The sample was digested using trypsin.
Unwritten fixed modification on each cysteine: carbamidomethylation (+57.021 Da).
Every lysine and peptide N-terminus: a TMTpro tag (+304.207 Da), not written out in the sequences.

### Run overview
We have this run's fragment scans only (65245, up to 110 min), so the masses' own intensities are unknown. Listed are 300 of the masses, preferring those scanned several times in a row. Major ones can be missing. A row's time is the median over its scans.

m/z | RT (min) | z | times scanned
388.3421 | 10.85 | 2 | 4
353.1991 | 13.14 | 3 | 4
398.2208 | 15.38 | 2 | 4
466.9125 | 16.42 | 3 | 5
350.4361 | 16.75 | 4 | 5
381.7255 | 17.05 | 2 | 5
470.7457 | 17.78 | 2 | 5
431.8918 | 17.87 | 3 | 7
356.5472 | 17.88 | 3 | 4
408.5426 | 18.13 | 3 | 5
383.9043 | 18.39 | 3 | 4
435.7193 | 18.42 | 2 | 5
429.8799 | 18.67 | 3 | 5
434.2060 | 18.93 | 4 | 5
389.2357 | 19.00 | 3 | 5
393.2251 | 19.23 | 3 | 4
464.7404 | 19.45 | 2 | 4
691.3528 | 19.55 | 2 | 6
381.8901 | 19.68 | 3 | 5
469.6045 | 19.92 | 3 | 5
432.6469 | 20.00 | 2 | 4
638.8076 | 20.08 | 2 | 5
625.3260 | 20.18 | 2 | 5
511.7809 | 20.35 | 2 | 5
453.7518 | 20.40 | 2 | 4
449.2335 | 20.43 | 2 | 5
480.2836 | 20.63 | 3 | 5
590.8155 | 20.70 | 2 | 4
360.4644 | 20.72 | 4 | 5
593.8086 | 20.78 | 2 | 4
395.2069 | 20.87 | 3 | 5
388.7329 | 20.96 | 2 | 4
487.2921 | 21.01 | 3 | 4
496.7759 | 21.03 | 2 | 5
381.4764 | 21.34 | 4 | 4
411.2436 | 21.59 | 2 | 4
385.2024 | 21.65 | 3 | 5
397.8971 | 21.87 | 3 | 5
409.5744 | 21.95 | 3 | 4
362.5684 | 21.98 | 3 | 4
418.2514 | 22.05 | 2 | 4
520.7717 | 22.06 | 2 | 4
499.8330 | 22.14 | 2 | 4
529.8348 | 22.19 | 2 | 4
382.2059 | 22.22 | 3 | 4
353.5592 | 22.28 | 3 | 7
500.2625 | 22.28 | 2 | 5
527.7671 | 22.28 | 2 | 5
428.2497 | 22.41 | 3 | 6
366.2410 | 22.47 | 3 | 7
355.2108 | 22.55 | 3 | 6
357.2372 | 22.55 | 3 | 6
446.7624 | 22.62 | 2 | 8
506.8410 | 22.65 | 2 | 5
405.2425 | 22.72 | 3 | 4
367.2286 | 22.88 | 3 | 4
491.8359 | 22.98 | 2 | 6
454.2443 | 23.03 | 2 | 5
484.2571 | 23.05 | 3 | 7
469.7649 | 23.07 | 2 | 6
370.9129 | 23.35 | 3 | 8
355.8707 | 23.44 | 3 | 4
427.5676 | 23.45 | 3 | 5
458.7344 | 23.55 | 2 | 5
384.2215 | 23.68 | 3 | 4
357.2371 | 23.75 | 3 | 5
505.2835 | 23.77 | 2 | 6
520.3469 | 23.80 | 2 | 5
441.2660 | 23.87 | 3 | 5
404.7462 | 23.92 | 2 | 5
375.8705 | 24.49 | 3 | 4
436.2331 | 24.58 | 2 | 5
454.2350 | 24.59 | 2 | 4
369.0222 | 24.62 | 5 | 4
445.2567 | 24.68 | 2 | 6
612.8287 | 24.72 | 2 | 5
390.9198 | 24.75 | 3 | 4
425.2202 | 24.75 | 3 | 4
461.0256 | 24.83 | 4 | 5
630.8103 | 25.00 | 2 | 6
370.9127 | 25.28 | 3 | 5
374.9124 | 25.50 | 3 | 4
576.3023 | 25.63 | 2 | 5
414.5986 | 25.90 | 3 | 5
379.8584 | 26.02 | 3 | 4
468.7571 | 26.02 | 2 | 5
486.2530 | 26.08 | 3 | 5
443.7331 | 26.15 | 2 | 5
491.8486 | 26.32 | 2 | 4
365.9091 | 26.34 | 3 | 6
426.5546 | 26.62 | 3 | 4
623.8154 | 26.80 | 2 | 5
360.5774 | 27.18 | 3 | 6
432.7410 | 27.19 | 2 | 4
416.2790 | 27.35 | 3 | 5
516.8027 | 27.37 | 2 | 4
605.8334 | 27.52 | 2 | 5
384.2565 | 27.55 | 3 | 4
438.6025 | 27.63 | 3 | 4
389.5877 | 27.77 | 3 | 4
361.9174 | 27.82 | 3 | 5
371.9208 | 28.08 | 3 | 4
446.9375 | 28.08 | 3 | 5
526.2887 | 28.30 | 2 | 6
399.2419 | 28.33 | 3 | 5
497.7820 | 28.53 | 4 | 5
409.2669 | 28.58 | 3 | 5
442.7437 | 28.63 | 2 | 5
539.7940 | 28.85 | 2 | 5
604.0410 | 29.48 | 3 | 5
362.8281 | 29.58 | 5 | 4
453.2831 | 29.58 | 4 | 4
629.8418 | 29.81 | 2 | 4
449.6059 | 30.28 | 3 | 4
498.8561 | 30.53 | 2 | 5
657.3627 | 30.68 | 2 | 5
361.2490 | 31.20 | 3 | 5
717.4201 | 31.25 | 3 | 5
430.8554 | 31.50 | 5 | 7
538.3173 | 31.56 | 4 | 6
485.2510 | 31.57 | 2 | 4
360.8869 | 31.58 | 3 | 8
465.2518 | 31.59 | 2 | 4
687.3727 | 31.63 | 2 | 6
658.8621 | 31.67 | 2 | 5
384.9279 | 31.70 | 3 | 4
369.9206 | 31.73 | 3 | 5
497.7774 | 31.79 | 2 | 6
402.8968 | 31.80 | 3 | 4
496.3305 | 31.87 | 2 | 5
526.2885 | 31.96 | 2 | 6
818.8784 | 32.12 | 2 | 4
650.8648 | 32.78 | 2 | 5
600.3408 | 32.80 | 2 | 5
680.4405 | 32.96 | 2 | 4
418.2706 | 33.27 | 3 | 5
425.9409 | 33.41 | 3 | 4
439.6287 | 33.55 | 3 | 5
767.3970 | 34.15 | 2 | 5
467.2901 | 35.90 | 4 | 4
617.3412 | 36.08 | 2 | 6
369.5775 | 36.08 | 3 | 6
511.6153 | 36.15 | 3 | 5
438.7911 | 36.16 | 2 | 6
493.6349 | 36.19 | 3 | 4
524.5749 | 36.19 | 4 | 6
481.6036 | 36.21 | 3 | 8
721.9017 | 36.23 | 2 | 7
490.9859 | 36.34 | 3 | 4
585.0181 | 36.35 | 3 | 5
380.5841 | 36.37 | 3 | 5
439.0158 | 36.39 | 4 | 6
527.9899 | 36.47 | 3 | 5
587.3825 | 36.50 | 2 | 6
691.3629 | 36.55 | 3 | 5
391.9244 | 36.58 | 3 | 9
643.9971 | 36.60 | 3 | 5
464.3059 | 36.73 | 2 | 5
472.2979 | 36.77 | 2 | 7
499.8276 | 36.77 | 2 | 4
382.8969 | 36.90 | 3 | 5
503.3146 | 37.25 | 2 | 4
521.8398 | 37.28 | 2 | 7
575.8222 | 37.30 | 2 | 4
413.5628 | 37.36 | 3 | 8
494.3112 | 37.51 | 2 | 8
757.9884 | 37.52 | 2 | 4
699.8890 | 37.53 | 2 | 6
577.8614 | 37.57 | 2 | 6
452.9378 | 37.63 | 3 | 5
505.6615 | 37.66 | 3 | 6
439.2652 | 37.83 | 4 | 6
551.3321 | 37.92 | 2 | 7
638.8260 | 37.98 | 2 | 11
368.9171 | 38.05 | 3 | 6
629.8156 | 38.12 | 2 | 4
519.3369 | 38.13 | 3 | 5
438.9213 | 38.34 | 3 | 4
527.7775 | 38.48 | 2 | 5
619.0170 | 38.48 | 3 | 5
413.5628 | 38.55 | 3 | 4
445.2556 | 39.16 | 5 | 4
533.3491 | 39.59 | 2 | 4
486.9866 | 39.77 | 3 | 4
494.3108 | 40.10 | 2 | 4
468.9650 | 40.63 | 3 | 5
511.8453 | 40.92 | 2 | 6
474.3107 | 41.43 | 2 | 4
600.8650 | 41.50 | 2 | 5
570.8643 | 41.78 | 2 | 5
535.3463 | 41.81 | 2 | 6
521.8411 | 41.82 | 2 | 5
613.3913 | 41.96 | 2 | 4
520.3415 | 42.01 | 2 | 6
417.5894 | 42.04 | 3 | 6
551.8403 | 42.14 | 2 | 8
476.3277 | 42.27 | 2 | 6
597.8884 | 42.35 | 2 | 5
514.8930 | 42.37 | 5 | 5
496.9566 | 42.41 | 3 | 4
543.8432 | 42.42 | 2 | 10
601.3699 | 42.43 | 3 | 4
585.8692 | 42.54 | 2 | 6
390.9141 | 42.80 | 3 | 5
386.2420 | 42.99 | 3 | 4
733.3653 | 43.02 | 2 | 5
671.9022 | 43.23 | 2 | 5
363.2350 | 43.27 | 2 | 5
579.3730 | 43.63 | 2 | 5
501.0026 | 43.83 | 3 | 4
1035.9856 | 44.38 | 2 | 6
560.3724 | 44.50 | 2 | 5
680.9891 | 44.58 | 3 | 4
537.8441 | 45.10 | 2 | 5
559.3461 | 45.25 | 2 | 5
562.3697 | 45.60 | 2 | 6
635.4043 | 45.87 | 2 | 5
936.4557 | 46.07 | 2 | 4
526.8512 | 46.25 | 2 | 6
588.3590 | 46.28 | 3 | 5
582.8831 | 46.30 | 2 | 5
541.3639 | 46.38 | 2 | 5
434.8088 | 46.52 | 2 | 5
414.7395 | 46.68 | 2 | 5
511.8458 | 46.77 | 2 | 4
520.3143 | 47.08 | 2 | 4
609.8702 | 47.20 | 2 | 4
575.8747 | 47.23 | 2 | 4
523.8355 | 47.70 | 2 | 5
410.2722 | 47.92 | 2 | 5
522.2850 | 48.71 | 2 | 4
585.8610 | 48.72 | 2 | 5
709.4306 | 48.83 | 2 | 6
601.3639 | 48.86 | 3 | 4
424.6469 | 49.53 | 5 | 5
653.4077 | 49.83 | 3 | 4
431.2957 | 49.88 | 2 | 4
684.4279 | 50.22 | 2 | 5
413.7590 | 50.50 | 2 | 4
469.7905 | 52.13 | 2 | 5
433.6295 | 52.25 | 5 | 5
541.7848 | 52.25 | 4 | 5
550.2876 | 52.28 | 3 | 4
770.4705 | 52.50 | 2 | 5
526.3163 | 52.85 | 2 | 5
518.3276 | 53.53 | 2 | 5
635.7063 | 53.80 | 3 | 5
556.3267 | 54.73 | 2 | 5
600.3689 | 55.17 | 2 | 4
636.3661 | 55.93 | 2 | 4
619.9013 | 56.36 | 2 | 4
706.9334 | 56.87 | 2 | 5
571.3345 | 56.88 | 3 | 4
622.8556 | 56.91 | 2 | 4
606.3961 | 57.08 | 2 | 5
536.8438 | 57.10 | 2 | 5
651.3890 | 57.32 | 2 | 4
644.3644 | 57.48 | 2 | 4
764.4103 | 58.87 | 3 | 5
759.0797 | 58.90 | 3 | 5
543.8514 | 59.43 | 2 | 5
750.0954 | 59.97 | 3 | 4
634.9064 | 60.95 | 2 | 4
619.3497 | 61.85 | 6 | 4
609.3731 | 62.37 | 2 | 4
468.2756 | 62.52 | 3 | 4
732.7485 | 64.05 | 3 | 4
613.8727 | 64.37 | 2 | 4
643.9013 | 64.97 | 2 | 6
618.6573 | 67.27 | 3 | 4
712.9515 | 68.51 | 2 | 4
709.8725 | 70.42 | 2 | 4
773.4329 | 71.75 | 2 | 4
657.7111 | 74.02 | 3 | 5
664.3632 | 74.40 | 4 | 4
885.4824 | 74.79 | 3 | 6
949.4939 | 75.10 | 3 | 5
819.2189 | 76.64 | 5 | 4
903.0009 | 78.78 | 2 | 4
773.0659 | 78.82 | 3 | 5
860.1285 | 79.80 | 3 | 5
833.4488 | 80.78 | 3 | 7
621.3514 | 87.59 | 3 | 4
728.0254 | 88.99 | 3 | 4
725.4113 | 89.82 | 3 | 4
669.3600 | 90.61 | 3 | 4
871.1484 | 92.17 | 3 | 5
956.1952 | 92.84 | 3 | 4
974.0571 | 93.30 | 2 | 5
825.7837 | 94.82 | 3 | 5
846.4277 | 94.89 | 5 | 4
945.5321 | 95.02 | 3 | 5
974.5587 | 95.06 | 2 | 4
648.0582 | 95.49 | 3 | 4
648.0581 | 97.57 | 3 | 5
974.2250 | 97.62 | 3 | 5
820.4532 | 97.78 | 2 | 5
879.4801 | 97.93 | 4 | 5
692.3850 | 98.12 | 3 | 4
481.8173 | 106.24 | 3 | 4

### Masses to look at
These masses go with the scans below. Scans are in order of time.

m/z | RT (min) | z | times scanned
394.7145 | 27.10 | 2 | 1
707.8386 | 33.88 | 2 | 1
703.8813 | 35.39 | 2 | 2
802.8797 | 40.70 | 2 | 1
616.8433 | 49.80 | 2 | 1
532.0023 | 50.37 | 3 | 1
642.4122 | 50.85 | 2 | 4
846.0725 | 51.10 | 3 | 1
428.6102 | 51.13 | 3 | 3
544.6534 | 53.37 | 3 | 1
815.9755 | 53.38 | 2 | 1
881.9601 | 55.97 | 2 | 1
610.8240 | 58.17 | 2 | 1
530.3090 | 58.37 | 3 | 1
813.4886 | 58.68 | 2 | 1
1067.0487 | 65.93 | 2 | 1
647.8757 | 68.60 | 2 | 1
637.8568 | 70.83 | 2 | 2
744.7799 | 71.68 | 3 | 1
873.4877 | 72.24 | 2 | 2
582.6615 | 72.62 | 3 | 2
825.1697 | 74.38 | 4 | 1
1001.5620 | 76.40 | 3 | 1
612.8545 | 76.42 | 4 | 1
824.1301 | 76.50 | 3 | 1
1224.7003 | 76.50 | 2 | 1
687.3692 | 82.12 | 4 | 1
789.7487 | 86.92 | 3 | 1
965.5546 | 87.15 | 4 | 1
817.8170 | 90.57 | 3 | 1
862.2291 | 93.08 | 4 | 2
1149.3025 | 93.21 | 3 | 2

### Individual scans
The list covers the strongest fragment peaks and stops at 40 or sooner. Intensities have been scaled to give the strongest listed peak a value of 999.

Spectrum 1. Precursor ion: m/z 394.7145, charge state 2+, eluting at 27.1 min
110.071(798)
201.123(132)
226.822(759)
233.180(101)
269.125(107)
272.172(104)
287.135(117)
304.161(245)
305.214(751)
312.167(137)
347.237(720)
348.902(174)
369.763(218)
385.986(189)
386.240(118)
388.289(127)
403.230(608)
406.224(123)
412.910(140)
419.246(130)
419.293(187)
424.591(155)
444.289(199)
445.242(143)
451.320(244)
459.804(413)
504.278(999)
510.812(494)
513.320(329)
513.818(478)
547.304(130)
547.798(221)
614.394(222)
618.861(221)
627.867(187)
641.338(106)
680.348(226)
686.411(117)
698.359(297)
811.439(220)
Ion assignments: none
Putative IDs: no confident match

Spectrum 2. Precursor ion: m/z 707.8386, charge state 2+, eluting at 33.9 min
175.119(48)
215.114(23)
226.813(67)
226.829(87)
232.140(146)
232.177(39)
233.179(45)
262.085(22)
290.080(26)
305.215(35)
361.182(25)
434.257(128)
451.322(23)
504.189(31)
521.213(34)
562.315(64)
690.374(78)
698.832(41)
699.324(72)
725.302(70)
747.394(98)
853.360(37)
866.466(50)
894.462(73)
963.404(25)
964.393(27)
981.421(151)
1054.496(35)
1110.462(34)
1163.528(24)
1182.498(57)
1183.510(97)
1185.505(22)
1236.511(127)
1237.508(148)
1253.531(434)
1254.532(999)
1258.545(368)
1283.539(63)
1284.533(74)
Ion assignments: 981.421 = y8 | 232.140 = y2 | 434.257 = b1 | 747.394 = b4 | 690.374 = b3 | 894.462 = b5 | 699.324 = parent-NH3^2 | 725.302 = y6 | 562.315 = b2 | 866.466 = a5 | 175.119 = y1 | 698.832 = parent-H2O^2 | 853.360 = y7 | 305.215 = tag ion | 1054.496 = b6 | 521.213 = y4 | 504.189 = y4-NH3 | 964.393 = y8-NH3 | 963.404 = y8-H2O | 361.182 = y3 | 215.114 = y2-NH3
Putative IDs:
* EQQGFCEGR, probability 0.99

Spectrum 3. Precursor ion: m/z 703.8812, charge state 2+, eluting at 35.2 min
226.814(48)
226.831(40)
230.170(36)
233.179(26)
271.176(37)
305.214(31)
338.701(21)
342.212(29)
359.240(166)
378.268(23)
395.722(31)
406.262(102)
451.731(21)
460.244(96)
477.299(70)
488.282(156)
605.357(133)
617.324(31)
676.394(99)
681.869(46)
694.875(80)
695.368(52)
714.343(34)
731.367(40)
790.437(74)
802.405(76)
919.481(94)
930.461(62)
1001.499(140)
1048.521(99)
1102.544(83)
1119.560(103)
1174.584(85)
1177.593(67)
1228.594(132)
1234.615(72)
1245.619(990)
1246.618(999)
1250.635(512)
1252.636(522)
Ion assignments: 359.240 = y3 | 488.282 = y4 | 1001.499 = y9 | 605.357 = b3 | 1119.560 = b8 | 406.262 = b1 | 676.394 = b4 | 1048.521 = b7 | 919.481 = b6 | 694.875 = parent-H2O^2 | 802.405 = y7 | 790.437 = b5 | 477.299 = b2 | 930.461 = y8 | 695.368 = parent-NH3^2 | 731.367 = y6 | 271.176 = y2-NH3 | 714.343 = y6-NH3 | 617.324 = y5 | 305.214 = tag ion | 342.212 = y3-NH3 | 378.268 = a1
Putative IDs:
* TAQANEEALR, probability 0.99

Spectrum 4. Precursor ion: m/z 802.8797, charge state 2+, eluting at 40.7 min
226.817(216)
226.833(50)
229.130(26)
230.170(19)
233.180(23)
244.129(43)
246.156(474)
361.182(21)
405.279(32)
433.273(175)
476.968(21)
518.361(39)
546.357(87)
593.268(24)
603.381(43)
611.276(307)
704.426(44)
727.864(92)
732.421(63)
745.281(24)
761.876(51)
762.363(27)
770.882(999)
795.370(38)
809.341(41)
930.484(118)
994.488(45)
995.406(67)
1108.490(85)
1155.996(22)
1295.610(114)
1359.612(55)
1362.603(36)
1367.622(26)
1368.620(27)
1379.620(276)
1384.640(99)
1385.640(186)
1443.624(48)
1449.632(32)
Ion assignments: 770.882 = parent-CH4SO^2 | 246.156 = y2 | 611.276 = y5 | 433.273 = b1 | 930.484 = b6-CH4SO | 1295.610 = b9-CH4SO | 546.357 = b2 | 1108.490 = y10-CH4SO | 995.406 = y9-CH4SO | 732.421 = b4 | 1359.612 = b9 | 994.488 = b6 | 704.426 = a4 | 603.381 = b3 | 809.341 = y7-CH4SO | 518.361 = a2 | 405.279 = a1 | 229.130 = y2-NH3 | 593.268 = y5-H2O | 361.182 = y3
Putative IDs:
* QIGEM[Oxidation]DYSDAR, probability 0.99

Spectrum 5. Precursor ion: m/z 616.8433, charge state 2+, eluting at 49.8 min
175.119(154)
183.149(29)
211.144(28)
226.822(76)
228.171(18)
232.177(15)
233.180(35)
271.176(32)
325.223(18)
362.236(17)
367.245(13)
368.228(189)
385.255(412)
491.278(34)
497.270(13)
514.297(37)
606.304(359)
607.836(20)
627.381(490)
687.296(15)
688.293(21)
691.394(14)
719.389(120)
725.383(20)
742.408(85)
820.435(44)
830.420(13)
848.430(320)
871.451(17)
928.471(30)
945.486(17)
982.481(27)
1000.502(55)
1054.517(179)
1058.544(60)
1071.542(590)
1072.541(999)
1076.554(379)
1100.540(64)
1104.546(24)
Ion assignments: 627.381 = y5 | 385.255 = y3 | 606.304 = b3 | 848.430 = b5 | 368.228 = y3-NH3 | 175.119 = y1 | 719.389 = b4 | 742.408 = y6 | 820.435 = a5 | 514.297 = y4 | 491.278 = b2 | 271.176 = y2-NH3 | 183.149 = int PL-CO | 211.144 = int PL | 725.383 = y6-NH3 | 607.836 = parent-H2O^2 | 362.236 = b1 | 945.486 = b6 | 871.451 = y7 | 691.394 = a4 | 497.270 = y4-NH3 | 830.420 = b5-H2O | 367.245 = y3-H2O
Putative IDs:
* GEDIEPLR, probability 0.99

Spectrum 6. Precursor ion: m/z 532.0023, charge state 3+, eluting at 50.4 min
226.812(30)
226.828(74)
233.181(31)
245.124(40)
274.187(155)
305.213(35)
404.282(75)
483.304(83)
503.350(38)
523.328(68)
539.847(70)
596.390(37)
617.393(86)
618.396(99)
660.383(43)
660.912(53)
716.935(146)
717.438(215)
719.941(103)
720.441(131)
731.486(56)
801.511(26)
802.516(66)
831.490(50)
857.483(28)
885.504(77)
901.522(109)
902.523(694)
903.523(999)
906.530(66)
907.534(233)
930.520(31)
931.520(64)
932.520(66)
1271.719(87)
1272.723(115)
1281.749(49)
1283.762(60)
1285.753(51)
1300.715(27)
Ion assignments: 274.187 = y2 | 483.304 = b3^2 | 539.847 = b4^2 | 660.912 = b6^2 | 596.390 = b5^2 | 305.213 = tag ion | 857.483 = y7
Putative IDs:
* KNNIIEVR, probability 0.90

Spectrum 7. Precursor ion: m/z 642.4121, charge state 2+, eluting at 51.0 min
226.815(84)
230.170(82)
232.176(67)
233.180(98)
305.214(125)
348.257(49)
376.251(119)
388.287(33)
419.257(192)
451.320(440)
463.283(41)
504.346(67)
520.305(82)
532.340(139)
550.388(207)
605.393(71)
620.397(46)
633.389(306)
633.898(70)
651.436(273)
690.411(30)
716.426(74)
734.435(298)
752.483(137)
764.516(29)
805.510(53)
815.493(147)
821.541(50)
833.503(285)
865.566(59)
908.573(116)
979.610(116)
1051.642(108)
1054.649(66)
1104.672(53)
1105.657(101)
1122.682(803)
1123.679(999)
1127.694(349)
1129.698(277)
Ion assignments: 451.320 = y1 | 633.389 = b4 | 734.435 = b5 | 833.503 = b6 | 651.436 = y3 | 550.388 = y2 | 815.493 = b6-H2O | 305.214 = tag ion | 376.251 = b1 | 908.573 = y6 | 520.305 = b3 | 716.426 = b5-H2O | 605.393 = a4 | 633.898 = parent-NH3^2 | 805.510 = a6 | 821.541 = y5 | 348.257 = a1 | 463.283 = b2 | 764.516 = y4
Putative IDs:
* ASGITVK, probability 0.99

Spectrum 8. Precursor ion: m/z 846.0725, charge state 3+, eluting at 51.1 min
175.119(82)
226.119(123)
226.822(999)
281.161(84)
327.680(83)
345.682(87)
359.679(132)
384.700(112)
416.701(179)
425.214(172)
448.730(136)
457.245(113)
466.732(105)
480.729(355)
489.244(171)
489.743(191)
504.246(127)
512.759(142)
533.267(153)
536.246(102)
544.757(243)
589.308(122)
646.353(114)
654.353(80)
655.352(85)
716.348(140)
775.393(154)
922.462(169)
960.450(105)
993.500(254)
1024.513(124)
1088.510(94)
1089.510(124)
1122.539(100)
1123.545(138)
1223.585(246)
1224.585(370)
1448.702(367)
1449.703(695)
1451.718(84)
Ion assignments: 1224.585 = y11 13C | 1448.702 = y13 | 480.729 = b5^2 | 993.500 = y9 | 1223.585 = y11 | 544.757 = b6^2 | 416.701 = b4^2 | 922.462 = y8 | 775.393 = y7 | 533.267 = y5 | 1123.545 = y10 13C | 359.679 = b3^2 | 1089.510 = b6 13C | 1024.513 = b6-CH4SO | 226.119 = int QP | 589.308 = b2 | 646.353 = y6 | 960.450 = b5 | 536.246 = b6-NH3^2 | 1122.539 = y10 | 1088.510 = b6 | 175.119 = y1 | 654.353 = b3-CH4SO
Putative IDs:
* M[Oxidation]HENQQPQTEAFELSAAER, probability 0.99

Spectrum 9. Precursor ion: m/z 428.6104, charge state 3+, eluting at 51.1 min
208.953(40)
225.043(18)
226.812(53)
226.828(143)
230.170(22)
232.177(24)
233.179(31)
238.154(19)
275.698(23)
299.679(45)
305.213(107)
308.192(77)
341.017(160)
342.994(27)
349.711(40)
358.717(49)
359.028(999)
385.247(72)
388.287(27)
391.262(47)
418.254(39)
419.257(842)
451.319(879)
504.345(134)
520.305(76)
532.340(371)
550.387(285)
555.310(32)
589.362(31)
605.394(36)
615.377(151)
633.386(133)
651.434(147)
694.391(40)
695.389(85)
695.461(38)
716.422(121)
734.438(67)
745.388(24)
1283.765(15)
The same neutral mass as scan 7, in a different charge state and at about the same time. The peaks in common include scan 7's b3, b4, b5, y1, y2 and y3.
Ion assignments: 451.319 = y1 | 550.387 = y2 | 615.377 = b4-H2O | 651.434 = y3 | 633.386 = b4 | 716.422 = b5-H2O | 305.213 = tag ion | 520.305 = b3 | 734.438 = b5 | 605.394 = a4 | 275.698 = y2^2
Putative IDs:
* ASGITVK, probability 0.90

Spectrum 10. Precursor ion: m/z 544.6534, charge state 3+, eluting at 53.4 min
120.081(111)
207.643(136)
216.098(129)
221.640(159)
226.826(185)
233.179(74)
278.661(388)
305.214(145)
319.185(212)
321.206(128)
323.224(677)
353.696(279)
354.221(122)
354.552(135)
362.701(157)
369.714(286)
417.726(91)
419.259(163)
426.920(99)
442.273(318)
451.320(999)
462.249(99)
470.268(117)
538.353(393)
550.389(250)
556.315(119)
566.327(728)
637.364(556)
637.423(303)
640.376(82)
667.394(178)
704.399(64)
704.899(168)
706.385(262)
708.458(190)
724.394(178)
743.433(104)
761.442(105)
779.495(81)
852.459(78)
Ion assignments: 451.320 = y1 | 566.327 = b3 | 637.364 = b4 | 637.423 = y3 | 706.385 = b5-H2O | 550.389 = y2 | 708.458 = y4 | 724.394 = b5 | 419.259 = b2 | 305.214 = tag ion | 216.098 = int SQ | 120.081 = imm F | 779.495 = y5 | 852.459 = b6
Putative IDs:
* GGFASQAASVK with an M+1 precursor, probability 0.99

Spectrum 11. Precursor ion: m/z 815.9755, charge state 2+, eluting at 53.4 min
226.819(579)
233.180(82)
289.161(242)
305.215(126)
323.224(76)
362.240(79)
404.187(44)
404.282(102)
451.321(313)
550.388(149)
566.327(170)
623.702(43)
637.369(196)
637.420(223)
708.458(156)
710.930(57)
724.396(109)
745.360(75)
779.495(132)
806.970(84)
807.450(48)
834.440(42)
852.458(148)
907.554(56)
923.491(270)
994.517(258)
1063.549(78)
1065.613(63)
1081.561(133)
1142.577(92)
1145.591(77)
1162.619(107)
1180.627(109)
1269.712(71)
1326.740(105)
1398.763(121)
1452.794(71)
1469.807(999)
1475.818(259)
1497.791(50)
Ion assignments: 451.321 = y1 | 923.491 = b7 | 637.420 = y3 | 637.369 = b4 | 566.327 = b3 | 708.458 = y4 | 550.388 = y2 | 852.458 = b6 | 1081.561 = b9 | 779.495 = y5 | 305.215 = tag ion | 724.396 = b5 | 1180.627 = b10 | 1162.619 = b10-H2O | 806.970 = parent-H2O^2 | 362.240 = b1 | 1063.549 = b9-H2O | 1269.712 = y10 | 1065.613 = y8 | 907.554 = y6 | 834.440 = b6-H2O
Putative IDs:
* GGFASQAASVK, probability 0.99

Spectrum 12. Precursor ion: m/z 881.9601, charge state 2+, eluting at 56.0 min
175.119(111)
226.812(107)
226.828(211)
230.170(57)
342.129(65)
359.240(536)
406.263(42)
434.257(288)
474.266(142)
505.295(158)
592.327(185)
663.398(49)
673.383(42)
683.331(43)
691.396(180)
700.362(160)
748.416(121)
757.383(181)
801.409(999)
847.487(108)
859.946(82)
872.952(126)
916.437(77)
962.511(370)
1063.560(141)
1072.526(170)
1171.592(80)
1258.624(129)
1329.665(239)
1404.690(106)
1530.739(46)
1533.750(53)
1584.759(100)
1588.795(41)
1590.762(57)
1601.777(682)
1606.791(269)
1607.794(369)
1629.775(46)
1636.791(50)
Ion assignments: 801.409 = y7 | 359.240 = y3 | 962.511 = b7 | 434.257 = b1 | 1329.665 = y13 | 592.327 = b3 | 691.396 = b4 | 1072.526 = y10 | 700.362 = y6 | 505.295 = b2 | 474.266 = y4 | 1063.560 = b8 | 1258.624 = y12 | 872.952 = parent-H2O^2 | 748.416 = b5 | 175.119 = y1 | 847.487 = b6 | 1404.690 = b11 | 1171.592 = y11 | 916.437 = y8 | 342.129 = int PED | 663.398 = a4 | 683.331 = y6-NH3 | 406.263 = a1 | 673.383 = b4-H2O | 1588.795 = b13
Putative IDs:
* EASVGVDTPEDLAR, probability 0.99

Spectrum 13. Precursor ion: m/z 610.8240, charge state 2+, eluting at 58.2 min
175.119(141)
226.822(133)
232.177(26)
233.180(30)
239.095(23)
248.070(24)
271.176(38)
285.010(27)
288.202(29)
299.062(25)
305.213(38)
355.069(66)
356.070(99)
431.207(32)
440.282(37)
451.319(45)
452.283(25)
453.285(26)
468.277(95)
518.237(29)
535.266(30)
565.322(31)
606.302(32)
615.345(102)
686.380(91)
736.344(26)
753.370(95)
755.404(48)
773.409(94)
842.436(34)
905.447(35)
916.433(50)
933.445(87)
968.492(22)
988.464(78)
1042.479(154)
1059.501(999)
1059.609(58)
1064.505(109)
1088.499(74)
Ion assignments: 175.119 = y1 | 615.345 = b2 | 753.370 = y6 | 468.277 = b1 | 773.409 = b4 | 686.380 = b3 | 933.445 = b5 | 755.404 = b4-H2O | 271.176 = y2-NH3 | 305.213 = tag ion | 440.282 = a1 | 905.447 = a5 | 431.207 = y3-NH3 | 606.302 = y5 | 535.266 = y4 | 288.202 = y2 | 518.237 = y4-NH3 | 736.344 = y6-NH3
Putative IDs:
* YFASCIR, probability 0.99

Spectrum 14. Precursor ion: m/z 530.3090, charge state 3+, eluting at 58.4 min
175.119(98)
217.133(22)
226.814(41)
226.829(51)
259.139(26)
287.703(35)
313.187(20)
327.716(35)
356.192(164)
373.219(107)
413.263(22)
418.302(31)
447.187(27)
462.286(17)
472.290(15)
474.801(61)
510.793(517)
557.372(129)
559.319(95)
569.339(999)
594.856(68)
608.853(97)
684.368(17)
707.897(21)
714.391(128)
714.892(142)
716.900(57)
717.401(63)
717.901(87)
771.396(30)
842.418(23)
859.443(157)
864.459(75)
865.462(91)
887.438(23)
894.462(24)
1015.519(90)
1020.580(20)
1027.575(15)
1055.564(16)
Ion assignments: 569.339 = y5 | 510.793 = b6^2 | 356.192 = y3-NH3 | 557.372 = b2-NH3 | 373.219 = y3 | 175.119 = y1 | 608.853 = b8^2 | 559.319 = b7^2 | 1015.519 = y9 | 327.716 = b3-NH3^2 | 287.703 = b2^2 | 418.302 = b1 | 771.396 = y7 | 447.187 = int PFSD | 259.139 = y2-NH3 | 707.897 = b10^2 | 1020.580 = b6 | 684.368 = y6 | 472.290 = y4
Putative IDs:
* LRPFSDPVPTR, probability 0.99

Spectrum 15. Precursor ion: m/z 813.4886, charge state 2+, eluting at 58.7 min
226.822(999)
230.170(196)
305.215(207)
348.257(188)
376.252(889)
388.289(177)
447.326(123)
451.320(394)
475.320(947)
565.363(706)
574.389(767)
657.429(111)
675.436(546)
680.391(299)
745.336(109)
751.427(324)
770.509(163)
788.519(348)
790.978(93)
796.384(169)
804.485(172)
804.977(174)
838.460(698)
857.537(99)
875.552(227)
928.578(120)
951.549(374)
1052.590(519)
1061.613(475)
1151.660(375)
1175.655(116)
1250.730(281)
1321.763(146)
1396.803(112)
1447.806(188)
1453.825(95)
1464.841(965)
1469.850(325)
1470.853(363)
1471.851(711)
Ion assignments: 475.320 = b2 | 376.252 = b1 | 574.389 = b3 | 565.363 = y2 | 838.460 = y5 | 675.436 = b4 | 1052.590 = y7 | 1061.613 = b8 | 451.320 = y1 | 1151.660 = y8 | 951.549 = y6 | 788.519 = b5 | 751.427 = y4 | 680.391 = y3 | 1250.730 = y9 | 875.552 = b6 | 305.215 = tag ion | 348.257 = a1 | 804.977 = parent-NH3^2 | 804.485 = parent-H2O^2 | 770.509 = b5-H2O | 447.326 = a2 | 928.578 = b7-H2O | 1175.655 = b9 | 657.429 = b4-H2O | 857.537 = b6-H2O
Putative IDs:
* AVVTLSADNK, probability 0.99

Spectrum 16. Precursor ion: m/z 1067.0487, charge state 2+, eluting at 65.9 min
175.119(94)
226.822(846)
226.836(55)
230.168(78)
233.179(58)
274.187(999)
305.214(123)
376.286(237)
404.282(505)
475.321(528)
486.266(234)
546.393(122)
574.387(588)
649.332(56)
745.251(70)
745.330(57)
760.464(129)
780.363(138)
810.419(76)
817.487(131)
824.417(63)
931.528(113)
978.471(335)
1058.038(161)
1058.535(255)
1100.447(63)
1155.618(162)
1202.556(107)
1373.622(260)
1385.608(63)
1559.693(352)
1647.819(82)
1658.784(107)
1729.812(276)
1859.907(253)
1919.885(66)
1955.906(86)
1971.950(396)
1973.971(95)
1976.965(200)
Ion assignments: 274.187 = y2 | 574.387 = b3 | 475.321 = b2 | 404.282 = b1 | 1559.693 = y13 | 978.471 = y8 | 1729.812 = y15 | 1373.622 = y12 | 1058.535 = parent-NH3^2 | 1859.907 = b14 | 376.286 = a1 | 486.266 = y4 | 1155.618 = b8 | 1058.038 = parent-H2O^2 | 780.363 = y6 | 817.487 = b5 | 760.464 = b4 | 305.214 = tag ion | 546.393 = a3 | 931.528 = b6 | 1658.784 = y14 | 1202.556 = y10 | 175.119 = y1 | 1647.819 = b12 | 824.417 = b12^2 | 649.332 = y5
Putative IDs:
* VAVWGNHSPTMYPDVR, probability 0.99

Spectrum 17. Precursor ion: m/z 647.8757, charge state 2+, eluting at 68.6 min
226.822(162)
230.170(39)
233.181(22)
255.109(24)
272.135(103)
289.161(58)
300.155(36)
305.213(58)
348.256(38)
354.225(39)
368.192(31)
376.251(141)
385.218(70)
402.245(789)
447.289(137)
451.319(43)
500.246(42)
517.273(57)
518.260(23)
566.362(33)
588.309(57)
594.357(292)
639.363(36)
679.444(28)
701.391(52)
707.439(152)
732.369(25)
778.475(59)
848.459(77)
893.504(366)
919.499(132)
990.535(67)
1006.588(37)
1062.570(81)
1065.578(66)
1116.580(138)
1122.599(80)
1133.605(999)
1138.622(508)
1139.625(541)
Ion assignments: 402.245 = y3 | 893.504 = b6 | 594.357 = b3 | 707.439 = b4 | 376.251 = b1 | 447.289 = b2 | 919.499 = y8 | 272.135 = y2-NH3 | 848.459 = y7 | 385.218 = y3-NH3 | 778.475 = b5 | 305.213 = tag ion | 289.161 = y2 | 517.273 = y4 | 588.309 = y5 | 701.391 = y6 | 500.246 = y4-NH3 | 348.256 = a1 | 1006.588 = b7 | 300.155 = int IAD | 639.363 = parent-NH3^2 | 566.362 = a3 | 679.444 = a4
Putative IDs:
* AAFIADLNR, probability 0.99

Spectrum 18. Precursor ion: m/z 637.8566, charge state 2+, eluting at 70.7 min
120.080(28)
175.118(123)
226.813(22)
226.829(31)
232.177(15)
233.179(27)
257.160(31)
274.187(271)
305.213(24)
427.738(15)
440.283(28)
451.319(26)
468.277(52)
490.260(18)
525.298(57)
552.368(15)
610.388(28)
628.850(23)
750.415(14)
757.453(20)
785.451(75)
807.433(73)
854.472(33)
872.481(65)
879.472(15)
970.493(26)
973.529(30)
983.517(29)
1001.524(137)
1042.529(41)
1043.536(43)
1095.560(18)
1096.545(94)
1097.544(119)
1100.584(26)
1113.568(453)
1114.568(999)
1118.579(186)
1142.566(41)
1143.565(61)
Ion assignments: 274.187 = y2 | 1001.524 = b6 | 175.118 = y1 | 785.451 = b4 | 807.433 = y7 | 872.481 = b5 | 525.298 = b2 | 468.277 = b1 | 854.472 = b5-H2O | 257.160 = y2-NH3 | 973.529 = a6 | 983.517 = b6-H2O | 440.283 = a1 | 610.388 = a3 | 120.080 = imm F | 1100.584 = b7 | 305.213 = tag ion | 628.850 = parent-H2O^2 | 757.453 = a4 | 490.260 = y4 | 750.415 = y6
Putative IDs:
* YGLFSEVR, probability 0.99

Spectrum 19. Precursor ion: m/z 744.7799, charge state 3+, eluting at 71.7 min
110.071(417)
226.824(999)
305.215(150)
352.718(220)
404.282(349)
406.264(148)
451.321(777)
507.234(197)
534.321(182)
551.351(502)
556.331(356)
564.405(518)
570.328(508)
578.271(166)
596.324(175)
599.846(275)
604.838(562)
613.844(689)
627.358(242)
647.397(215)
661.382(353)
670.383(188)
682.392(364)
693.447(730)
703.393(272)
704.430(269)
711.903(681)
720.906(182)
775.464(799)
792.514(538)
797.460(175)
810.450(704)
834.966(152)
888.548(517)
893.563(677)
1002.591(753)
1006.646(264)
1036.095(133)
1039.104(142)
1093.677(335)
Ion assignments: 775.464 = b5 | 451.321 = y1 | 1002.591 = b7 | 693.447 = y3 | 613.844 = b9^2 | 711.903 = b11-H2O^2 | 893.563 = y5 | 604.838 = b9-H2O^2 | 792.514 = y4 | 564.405 = y2 | 888.548 = b6 | 570.328 = b8^2 | 110.071 = imm H | 661.382 = b10-H2O^2 | 1093.677 = y7 | 704.430 = b4 | 1006.646 = y6 | 670.383 = b10^2 | 720.906 = b11^2 | 534.321 = b2 | 834.966 = b13^2 | 305.215 = tag ion | 406.264 = b1
Putative IDs:
* TQLGAINHSLTVELK, probability 0.99

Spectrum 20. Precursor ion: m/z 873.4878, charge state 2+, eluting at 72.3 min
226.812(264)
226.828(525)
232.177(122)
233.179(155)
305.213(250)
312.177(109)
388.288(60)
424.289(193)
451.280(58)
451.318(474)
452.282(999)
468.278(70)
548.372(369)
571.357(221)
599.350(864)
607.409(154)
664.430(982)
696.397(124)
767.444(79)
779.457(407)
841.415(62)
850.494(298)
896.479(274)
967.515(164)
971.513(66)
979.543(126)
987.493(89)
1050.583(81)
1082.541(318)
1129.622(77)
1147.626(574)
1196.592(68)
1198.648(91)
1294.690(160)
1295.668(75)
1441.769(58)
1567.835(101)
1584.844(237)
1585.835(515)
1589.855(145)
Ion assignments: 452.282 = b1 | 664.430 = y4 | 599.350 = b2 | 1147.626 = y9 | 451.318 = y1 | 779.457 = y5 | 1082.541 = b7 | 850.494 = y6 | 896.479 = b5 | 305.213 = tag ion | 571.357 = a2 | 424.289 = a1 | 967.515 = b6 | 1294.690 = y10 | 607.409 = y3 | 979.543 = y7 | 696.397 = b3 | 1050.583 = y8 | 767.444 = b4 | 1129.622 = y9-H2O | 1295.668 = b10 | 1196.592 = b9
Putative IDs:
* FFPAEAN[Deamidated]GGVK, probability 0.99

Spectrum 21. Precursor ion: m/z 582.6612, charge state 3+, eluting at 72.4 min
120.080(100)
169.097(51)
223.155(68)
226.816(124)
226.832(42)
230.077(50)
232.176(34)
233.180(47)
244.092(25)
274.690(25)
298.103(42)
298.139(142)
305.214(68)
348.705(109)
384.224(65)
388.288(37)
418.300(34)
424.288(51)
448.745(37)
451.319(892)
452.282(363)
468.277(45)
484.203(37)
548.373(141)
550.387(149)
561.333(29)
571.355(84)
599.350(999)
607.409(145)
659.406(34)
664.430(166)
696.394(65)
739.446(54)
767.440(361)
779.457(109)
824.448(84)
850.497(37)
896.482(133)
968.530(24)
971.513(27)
Same neutral mass as scan 20, at another charge and at about the same time. Recurring here: scan 20's b2, b4, b5, y1, y3, y4, y5 and y6.
Ion assignments: 599.350 = b2 | 451.319 = y1 | 452.282 = b1 | 767.440 = b4 | 664.430 = y4 | 550.387 = y2 | 607.409 = y3 | 298.139 = int PAE | 896.482 = b5 | 779.457 = y5 | 120.080 = imm F | 571.355 = a2 | 305.214 = tag ion | 739.446 = a4 | 424.288 = a1 | 169.097 = int PA | 230.077 = int N[Deamidated]GG | 484.203 = int PAEAN[Deamidated] | 850.497 = y6 | 244.092 = int AN[Deamidated]G
Putative IDs:
* FFPAEAN[Deamidated]GGVK, probability 0.99

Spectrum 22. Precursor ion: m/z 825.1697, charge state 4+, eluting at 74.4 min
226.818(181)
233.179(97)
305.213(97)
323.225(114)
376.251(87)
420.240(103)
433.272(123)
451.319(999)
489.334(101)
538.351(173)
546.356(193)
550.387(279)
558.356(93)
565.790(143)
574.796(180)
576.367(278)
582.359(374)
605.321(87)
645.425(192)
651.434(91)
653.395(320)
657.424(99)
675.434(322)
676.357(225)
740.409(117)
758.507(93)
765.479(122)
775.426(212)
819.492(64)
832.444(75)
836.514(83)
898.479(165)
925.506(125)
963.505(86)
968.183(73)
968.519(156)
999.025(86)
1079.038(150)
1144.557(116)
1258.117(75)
Ion assignments: none
Putative IDs: none found

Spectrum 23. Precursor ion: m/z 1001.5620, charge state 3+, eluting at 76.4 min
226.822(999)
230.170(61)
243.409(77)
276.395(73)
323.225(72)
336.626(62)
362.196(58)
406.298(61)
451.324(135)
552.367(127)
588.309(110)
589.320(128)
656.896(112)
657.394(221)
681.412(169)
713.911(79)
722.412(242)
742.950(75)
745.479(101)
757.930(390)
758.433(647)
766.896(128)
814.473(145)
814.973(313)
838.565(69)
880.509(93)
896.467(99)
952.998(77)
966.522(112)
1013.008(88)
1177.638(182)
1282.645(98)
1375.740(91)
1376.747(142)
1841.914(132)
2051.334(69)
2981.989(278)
Ion assignments: 758.433 = b8^2 13C | 757.930 = b8^2 | 722.412 = b7^2 | 1177.638 = y8 | 681.412 = y3 | 814.473 = b9^2 | 1376.747 = y10 13C | 451.324 = y1 | 589.320 = y8^2 | 552.367 = y2 | 656.896 = b6^2 | 896.467 = y14^2 | 880.509 = y5 | 1375.740 = y10 | 952.998 = y15-H2O^2 | 838.565 = b2
Putative IDs:
* TKLEMTMALPTPEAAQETK, probability 0.99

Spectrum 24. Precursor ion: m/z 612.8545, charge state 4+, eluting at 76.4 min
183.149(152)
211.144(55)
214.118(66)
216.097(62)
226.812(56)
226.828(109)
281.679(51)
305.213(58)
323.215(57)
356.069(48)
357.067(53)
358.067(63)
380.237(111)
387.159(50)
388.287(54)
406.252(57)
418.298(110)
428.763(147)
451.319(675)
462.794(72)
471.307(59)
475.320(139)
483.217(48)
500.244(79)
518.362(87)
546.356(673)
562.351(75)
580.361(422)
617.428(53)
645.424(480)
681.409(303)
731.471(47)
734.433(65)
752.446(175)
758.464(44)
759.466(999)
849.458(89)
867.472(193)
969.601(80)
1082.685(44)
Ion assignments: 759.466 = b5 | 451.319 = y1 | 546.356 = b3 | 645.424 = b4 | 580.361 = y2 | 681.409 = y3 | 867.472 = y5 | 752.446 = y4 | 183.149 = int PI-CO | 475.320 = b2 | 418.298 = b1 | 849.458 = y5-H2O | 518.362 = a3 | 969.601 = b7 | 562.351 = y2-H2O | 214.118 = int VN | 734.433 = y4-H2O | 216.097 = int SQ | 305.213 = tag ion | 211.144 = int PI | 617.428 = a4 | 281.679 = y2-H2O^2 | 387.159 = int SQGN | 731.471 = a5 | 1082.685 = b8
Putative IDs:
* IGAVNPILSQGNIDATEK, probability 0.50
* IGAVNPILTQGNVDATEK, probability 0.50
Another sequence also explains some of the peaks.

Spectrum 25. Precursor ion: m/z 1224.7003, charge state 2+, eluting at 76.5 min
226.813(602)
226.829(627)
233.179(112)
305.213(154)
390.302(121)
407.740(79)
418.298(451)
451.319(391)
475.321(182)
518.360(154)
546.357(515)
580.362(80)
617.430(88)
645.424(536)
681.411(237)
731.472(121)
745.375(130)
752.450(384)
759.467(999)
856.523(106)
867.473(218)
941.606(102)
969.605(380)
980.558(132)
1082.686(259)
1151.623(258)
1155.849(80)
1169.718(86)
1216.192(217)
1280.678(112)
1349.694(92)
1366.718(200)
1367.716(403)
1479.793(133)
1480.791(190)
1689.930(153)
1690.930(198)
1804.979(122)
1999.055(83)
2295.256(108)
Ion assignments: 759.467 = b5 | 645.424 = b4 | 546.357 = b3 | 418.298 = b1 | 451.319 = y1 | 752.450 = y4 | 969.605 = b7 | 1082.686 = b8 | 1151.623 = y8 | 681.411 = y3 | 867.473 = y5 | 1216.192 = parent-NH3^2 | 1366.718 = y10 | 1690.930 = y13 13C | 1480.791 = y11 13C | 475.321 = b2 | 518.360 = a3 | 305.213 = tag ion | 1689.930 = y13 | 1479.793 = y11 | 980.558 = y6 | 390.302 = a1 | 731.472 = a5 | 856.523 = b6 | 941.606 = a7 | 1349.694 = y10-NH3 | 617.430 = a4 | 1169.718 = b9 | 580.362 = y2
Putative IDs:
* IGAVNPILSQGNIDATEK, probability 0.99

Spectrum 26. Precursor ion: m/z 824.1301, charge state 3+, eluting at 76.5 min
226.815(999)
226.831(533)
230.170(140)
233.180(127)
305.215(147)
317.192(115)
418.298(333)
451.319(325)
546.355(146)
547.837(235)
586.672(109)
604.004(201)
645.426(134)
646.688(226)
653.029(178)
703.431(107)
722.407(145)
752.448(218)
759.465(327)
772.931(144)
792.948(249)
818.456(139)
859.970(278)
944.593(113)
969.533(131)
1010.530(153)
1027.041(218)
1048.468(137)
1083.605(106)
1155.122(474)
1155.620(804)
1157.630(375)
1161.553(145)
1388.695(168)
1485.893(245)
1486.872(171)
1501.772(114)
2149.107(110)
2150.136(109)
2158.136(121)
Ion assignments: 418.298 = b1 | 759.465 = b5 | 451.319 = y1 | 752.448 = y4 | 1027.041 = y17^2 | 1388.695 = y10 | 305.215 = tag ion | 546.355 = b3 | 818.456 = parent-NH3^3 | 645.426 = b4 | 1501.772 = y11
Putative IDs:
* IGAVNPILSQGNIDATEK and a sodium ion in place of a proton (+21.982 Da), position not fixed by the fragments, probability 0.40

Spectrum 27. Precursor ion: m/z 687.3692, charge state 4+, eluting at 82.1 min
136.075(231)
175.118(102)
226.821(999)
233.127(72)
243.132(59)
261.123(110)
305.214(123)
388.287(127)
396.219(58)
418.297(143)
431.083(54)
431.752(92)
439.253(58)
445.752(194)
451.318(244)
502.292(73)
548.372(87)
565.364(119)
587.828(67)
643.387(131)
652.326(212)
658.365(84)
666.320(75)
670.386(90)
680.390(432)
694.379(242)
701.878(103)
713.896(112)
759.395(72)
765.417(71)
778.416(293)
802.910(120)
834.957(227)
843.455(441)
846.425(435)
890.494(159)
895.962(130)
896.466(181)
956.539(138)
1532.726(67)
Ion assignments: 843.455 = b4 | 846.425 = y12^2 | 680.390 = b3 | 451.318 = y1 | 136.075 = imm Y | 896.466 = y13^2 13C | 418.297 = b1 | 956.539 = b5 | 895.962 = y13^2 | 305.214 = tag ion | 802.910 = y11^2 | 565.364 = b2 | 701.878 = y9^2 | 759.395 = y10^2 | 587.828 = y7^2
Putative IDs:
* IFDYLVSSDVEHRDVTDK, probability 0.99

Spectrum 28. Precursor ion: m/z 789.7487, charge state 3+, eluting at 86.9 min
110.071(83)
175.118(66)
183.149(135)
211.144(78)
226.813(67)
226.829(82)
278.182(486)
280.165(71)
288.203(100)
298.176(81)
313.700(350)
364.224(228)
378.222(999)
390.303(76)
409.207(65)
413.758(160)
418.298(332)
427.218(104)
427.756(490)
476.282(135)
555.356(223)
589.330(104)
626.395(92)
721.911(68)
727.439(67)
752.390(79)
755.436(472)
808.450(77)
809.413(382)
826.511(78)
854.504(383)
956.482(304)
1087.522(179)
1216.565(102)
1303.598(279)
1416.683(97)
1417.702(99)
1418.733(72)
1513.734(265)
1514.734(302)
Ion assignments: 378.222 = b4^2 | 427.756 = b5^2 | 278.182 = b2^2 | 755.436 = b4 | 854.504 = b5 | 809.413 = y7 | 313.700 = b3^2 | 418.298 = b1 | 956.482 = y8 | 1514.734 = y13 13C | 1303.598 = y11 | 1513.734 = y13 | 555.356 = b2 | 1087.522 = y9 | 476.282 = b6^2 | 183.149 = int PL-CO | 427.218 = int PLSE | 589.330 = y5 | 1216.565 = y10 | 288.203 = y2 | 1416.683 = y12 | 626.395 = b3 | 110.071 = imm H | 298.176 = int PLS | 752.390 = y6 | 211.144 = int PL | 826.511 = a5 | 390.303 = a1 | 280.165 = int PLS-H2O | 727.439 = a4 | 175.118 = y1
Putative IDs:
* IHAEVPLSEMFGYATQ[Deamidated]LR, probability 0.95

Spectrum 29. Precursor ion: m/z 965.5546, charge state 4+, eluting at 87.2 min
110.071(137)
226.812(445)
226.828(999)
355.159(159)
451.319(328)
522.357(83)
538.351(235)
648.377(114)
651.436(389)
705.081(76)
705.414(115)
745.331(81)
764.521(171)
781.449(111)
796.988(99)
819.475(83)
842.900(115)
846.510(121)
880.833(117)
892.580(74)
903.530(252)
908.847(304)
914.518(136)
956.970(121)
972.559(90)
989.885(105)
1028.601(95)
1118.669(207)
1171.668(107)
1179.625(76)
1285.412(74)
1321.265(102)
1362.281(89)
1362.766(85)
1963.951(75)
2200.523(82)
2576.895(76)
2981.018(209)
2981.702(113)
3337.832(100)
Ion assignments: 651.436 = y3 | 451.319 = y1 | 903.530 = b11^2 | 538.351 = y2 | 1118.669 = y7 | 764.521 = y4 | 355.159 = int PEQ | 110.071 = imm H | 914.518 = b20^3 | 846.510 = b10^2 | 880.833 = b19^3 | 705.414 = b14^3 13C | 648.377 = b12^3 | 989.885 = b22^3 | 796.988 = b9^2 | 1028.601 = b13^2 | 1362.281 = b20-H2O^2 | 1362.766 = b20-NH3^2 | 705.081 = b14^3 | 892.580 = y5
Putative IDs:
* INEDGKLTLVNHLGIDLGETPEQILSK, probability 0.99

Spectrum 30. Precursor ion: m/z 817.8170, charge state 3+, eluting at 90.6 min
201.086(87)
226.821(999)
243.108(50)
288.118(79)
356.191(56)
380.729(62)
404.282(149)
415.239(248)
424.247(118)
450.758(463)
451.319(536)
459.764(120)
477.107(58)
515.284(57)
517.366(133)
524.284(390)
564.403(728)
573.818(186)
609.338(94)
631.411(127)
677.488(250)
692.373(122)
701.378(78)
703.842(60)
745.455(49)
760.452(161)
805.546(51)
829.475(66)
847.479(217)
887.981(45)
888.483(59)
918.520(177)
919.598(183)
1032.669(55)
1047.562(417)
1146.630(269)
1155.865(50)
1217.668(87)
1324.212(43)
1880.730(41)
Ion assignments: 564.403 = y2 | 451.319 = y1 | 1047.562 = b7 | 1146.630 = b8 | 677.488 = y3 | 847.479 = b5 | 918.520 = b6 | 760.452 = b4 | 404.282 = b1 | 517.366 = b2 | 631.411 = b3 | 201.086 = int AE | 1217.668 = b9 | 288.118 = int ESA | 829.475 = b5-H2O | 356.191 = int LNQ | 1032.669 = y6 | 805.546 = y4 | 243.108 = int NQ
Putative IDs:
* VINESAEVATTLNQILK, probability 0.99

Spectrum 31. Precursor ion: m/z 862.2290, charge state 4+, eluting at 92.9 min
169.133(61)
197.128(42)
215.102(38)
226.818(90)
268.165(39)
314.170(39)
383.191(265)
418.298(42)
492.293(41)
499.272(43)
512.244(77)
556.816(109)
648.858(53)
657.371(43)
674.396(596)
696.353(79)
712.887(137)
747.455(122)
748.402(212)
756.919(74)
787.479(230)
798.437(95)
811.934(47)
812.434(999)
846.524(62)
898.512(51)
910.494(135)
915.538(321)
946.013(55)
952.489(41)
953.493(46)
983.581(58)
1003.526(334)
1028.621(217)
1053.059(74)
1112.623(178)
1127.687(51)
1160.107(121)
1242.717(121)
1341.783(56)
Ion assignments: 812.434 = b12^2 | 674.396 = y6 | 1003.526 = b16^2 | 915.538 = y8 | 383.191 = int PVAD | 787.479 = y7 | 1028.621 = y9 | 748.402 = b11^2 | 1112.623 = b7 | 712.887 = b10^2 | 910.494 = b14^2 | 747.455 = b4 | 1242.717 = y11 | 1160.107 = b19^2 | 556.816 = b7^2 | 512.244 = int PSQAQ | 1053.059 = b17^2 | 846.524 = b5 | 169.133 = int PV-CO | 983.581 = b6 | 1341.783 = y12 | 946.013 = b15^2 | 648.858 = b9^2 | 898.512 = y8-NH3 | 1127.687 = y10 | 657.371 = y6-NH3 | 418.298 = b1 | 197.128 = int PV | 492.293 = b6^2 | 314.170 = int DVV | 268.165 = int PVA | 215.102 = int DV
Putative IDs:
* IITDVHEPSQAQPVADVVDVIQLPAFLAR, probability 0.99

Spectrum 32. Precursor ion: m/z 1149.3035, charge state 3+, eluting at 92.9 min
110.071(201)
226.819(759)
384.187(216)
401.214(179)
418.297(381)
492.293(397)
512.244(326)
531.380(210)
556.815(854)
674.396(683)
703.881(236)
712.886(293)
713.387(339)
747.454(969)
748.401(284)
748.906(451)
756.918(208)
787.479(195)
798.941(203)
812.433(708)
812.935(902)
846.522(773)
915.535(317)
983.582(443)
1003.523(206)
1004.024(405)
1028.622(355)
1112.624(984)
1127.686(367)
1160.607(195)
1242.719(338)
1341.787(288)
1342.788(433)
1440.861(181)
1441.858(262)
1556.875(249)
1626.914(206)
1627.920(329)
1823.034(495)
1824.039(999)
The same neutral mass as scan 31, at another charge and at about the same time. Shared peaks include scan 31's b16^2, y6, y7, y8, y9, y10, y11 and y12.
Ion assignments: 1824.039 = y17 13C | 1112.624 = b7 | 747.454 = b4 | 812.935 = b12^2 13C | 556.815 = b7^2 | 846.522 = b5 | 812.433 = b12^2 | 674.396 = y6 | 1823.034 = y17 | 748.906 = b11^2 13C | 983.582 = b6 | 1342.788 = y12 13C | 1004.024 = b16^2 13C | 492.293 = b6^2 | 418.297 = b1 | 1127.686 = y10 | 1028.622 = y9 | 713.387 = b10^2 13C | 1242.719 = y11 | 1627.920 = y15 13C | 512.244 = int PSQAQ | 915.535 = y8 | 712.886 = b10^2 | 1341.787 = y12 | 748.401 = b11^2 | 1441.858 = y13 13C | 703.881 = b10-H2O^2 | 384.187 = int PSQA | 531.380 = b2 | 1626.914 = y15 | 1003.523 = b16^2 | 110.071 = imm H | 787.479 = y7 | 1440.861 = y13
Putative IDs:
* IITDVHEPSQAQPVADVVDVIQLPAFLAR, probability 0.99

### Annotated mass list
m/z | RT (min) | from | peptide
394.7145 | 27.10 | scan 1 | not assigned
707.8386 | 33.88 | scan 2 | EQQGFCEGR
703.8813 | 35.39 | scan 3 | TAQANEEALR
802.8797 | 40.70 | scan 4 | QIGEM[Oxidation]DYSDAR
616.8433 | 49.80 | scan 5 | GEDIEPLR
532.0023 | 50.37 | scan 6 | KNNIIEVR
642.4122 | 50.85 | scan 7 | ASGITVK
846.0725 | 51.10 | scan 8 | M[Oxidation]HENQQPQTEAFELSAAER
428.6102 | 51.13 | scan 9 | ASGITVK
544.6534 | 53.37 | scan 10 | GGFASQAASVK with an M+1 precursor
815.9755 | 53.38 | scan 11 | GGFASQAASVK
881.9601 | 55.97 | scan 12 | EASVGVDTPEDLAR
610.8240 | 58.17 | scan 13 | YFASCIR
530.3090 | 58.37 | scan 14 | LRPFSDPVPTR
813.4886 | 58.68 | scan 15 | AVVTLSADNK
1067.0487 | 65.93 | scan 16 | VAVWGNHSPTMYPDVR
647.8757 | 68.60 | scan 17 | AAFIADLNR
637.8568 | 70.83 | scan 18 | YGLFSEVR
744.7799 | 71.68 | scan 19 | TQLGAINHSLTVELK
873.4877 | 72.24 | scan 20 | FFPAEAN[Deamidated]GGVK
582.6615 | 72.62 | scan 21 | FFPAEAN[Deamidated]GGVK
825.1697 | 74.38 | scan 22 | not assigned
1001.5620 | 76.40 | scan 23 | TKLEMTMALPTPEAAQETK
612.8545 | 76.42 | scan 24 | IGAVNPILSQGNIDATEK (only a guess)
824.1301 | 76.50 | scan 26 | IGAVNPILSQGNIDATEK, carrying a sodium ion in place of a proton (+21.982 Da) at an undetermined site (only a guess)
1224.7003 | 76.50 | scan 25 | IGAVNPILSQGNIDATEK
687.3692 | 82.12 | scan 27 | IFDYLVSSDVEHRDVTDK
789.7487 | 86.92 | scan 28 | IHAEVPLSEMFGYATQ[Deamidated]LR
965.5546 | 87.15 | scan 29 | INEDGKLTLVNHLGIDLGETPEQILSK
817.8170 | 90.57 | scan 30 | VINESAEVATTLNQILK
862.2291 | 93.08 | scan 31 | IITDVHEPSQAQPVADVVDVIQLPAFLAR
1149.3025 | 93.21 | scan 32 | IITDVHEPSQAQPVADVVDVIQLPAFLAR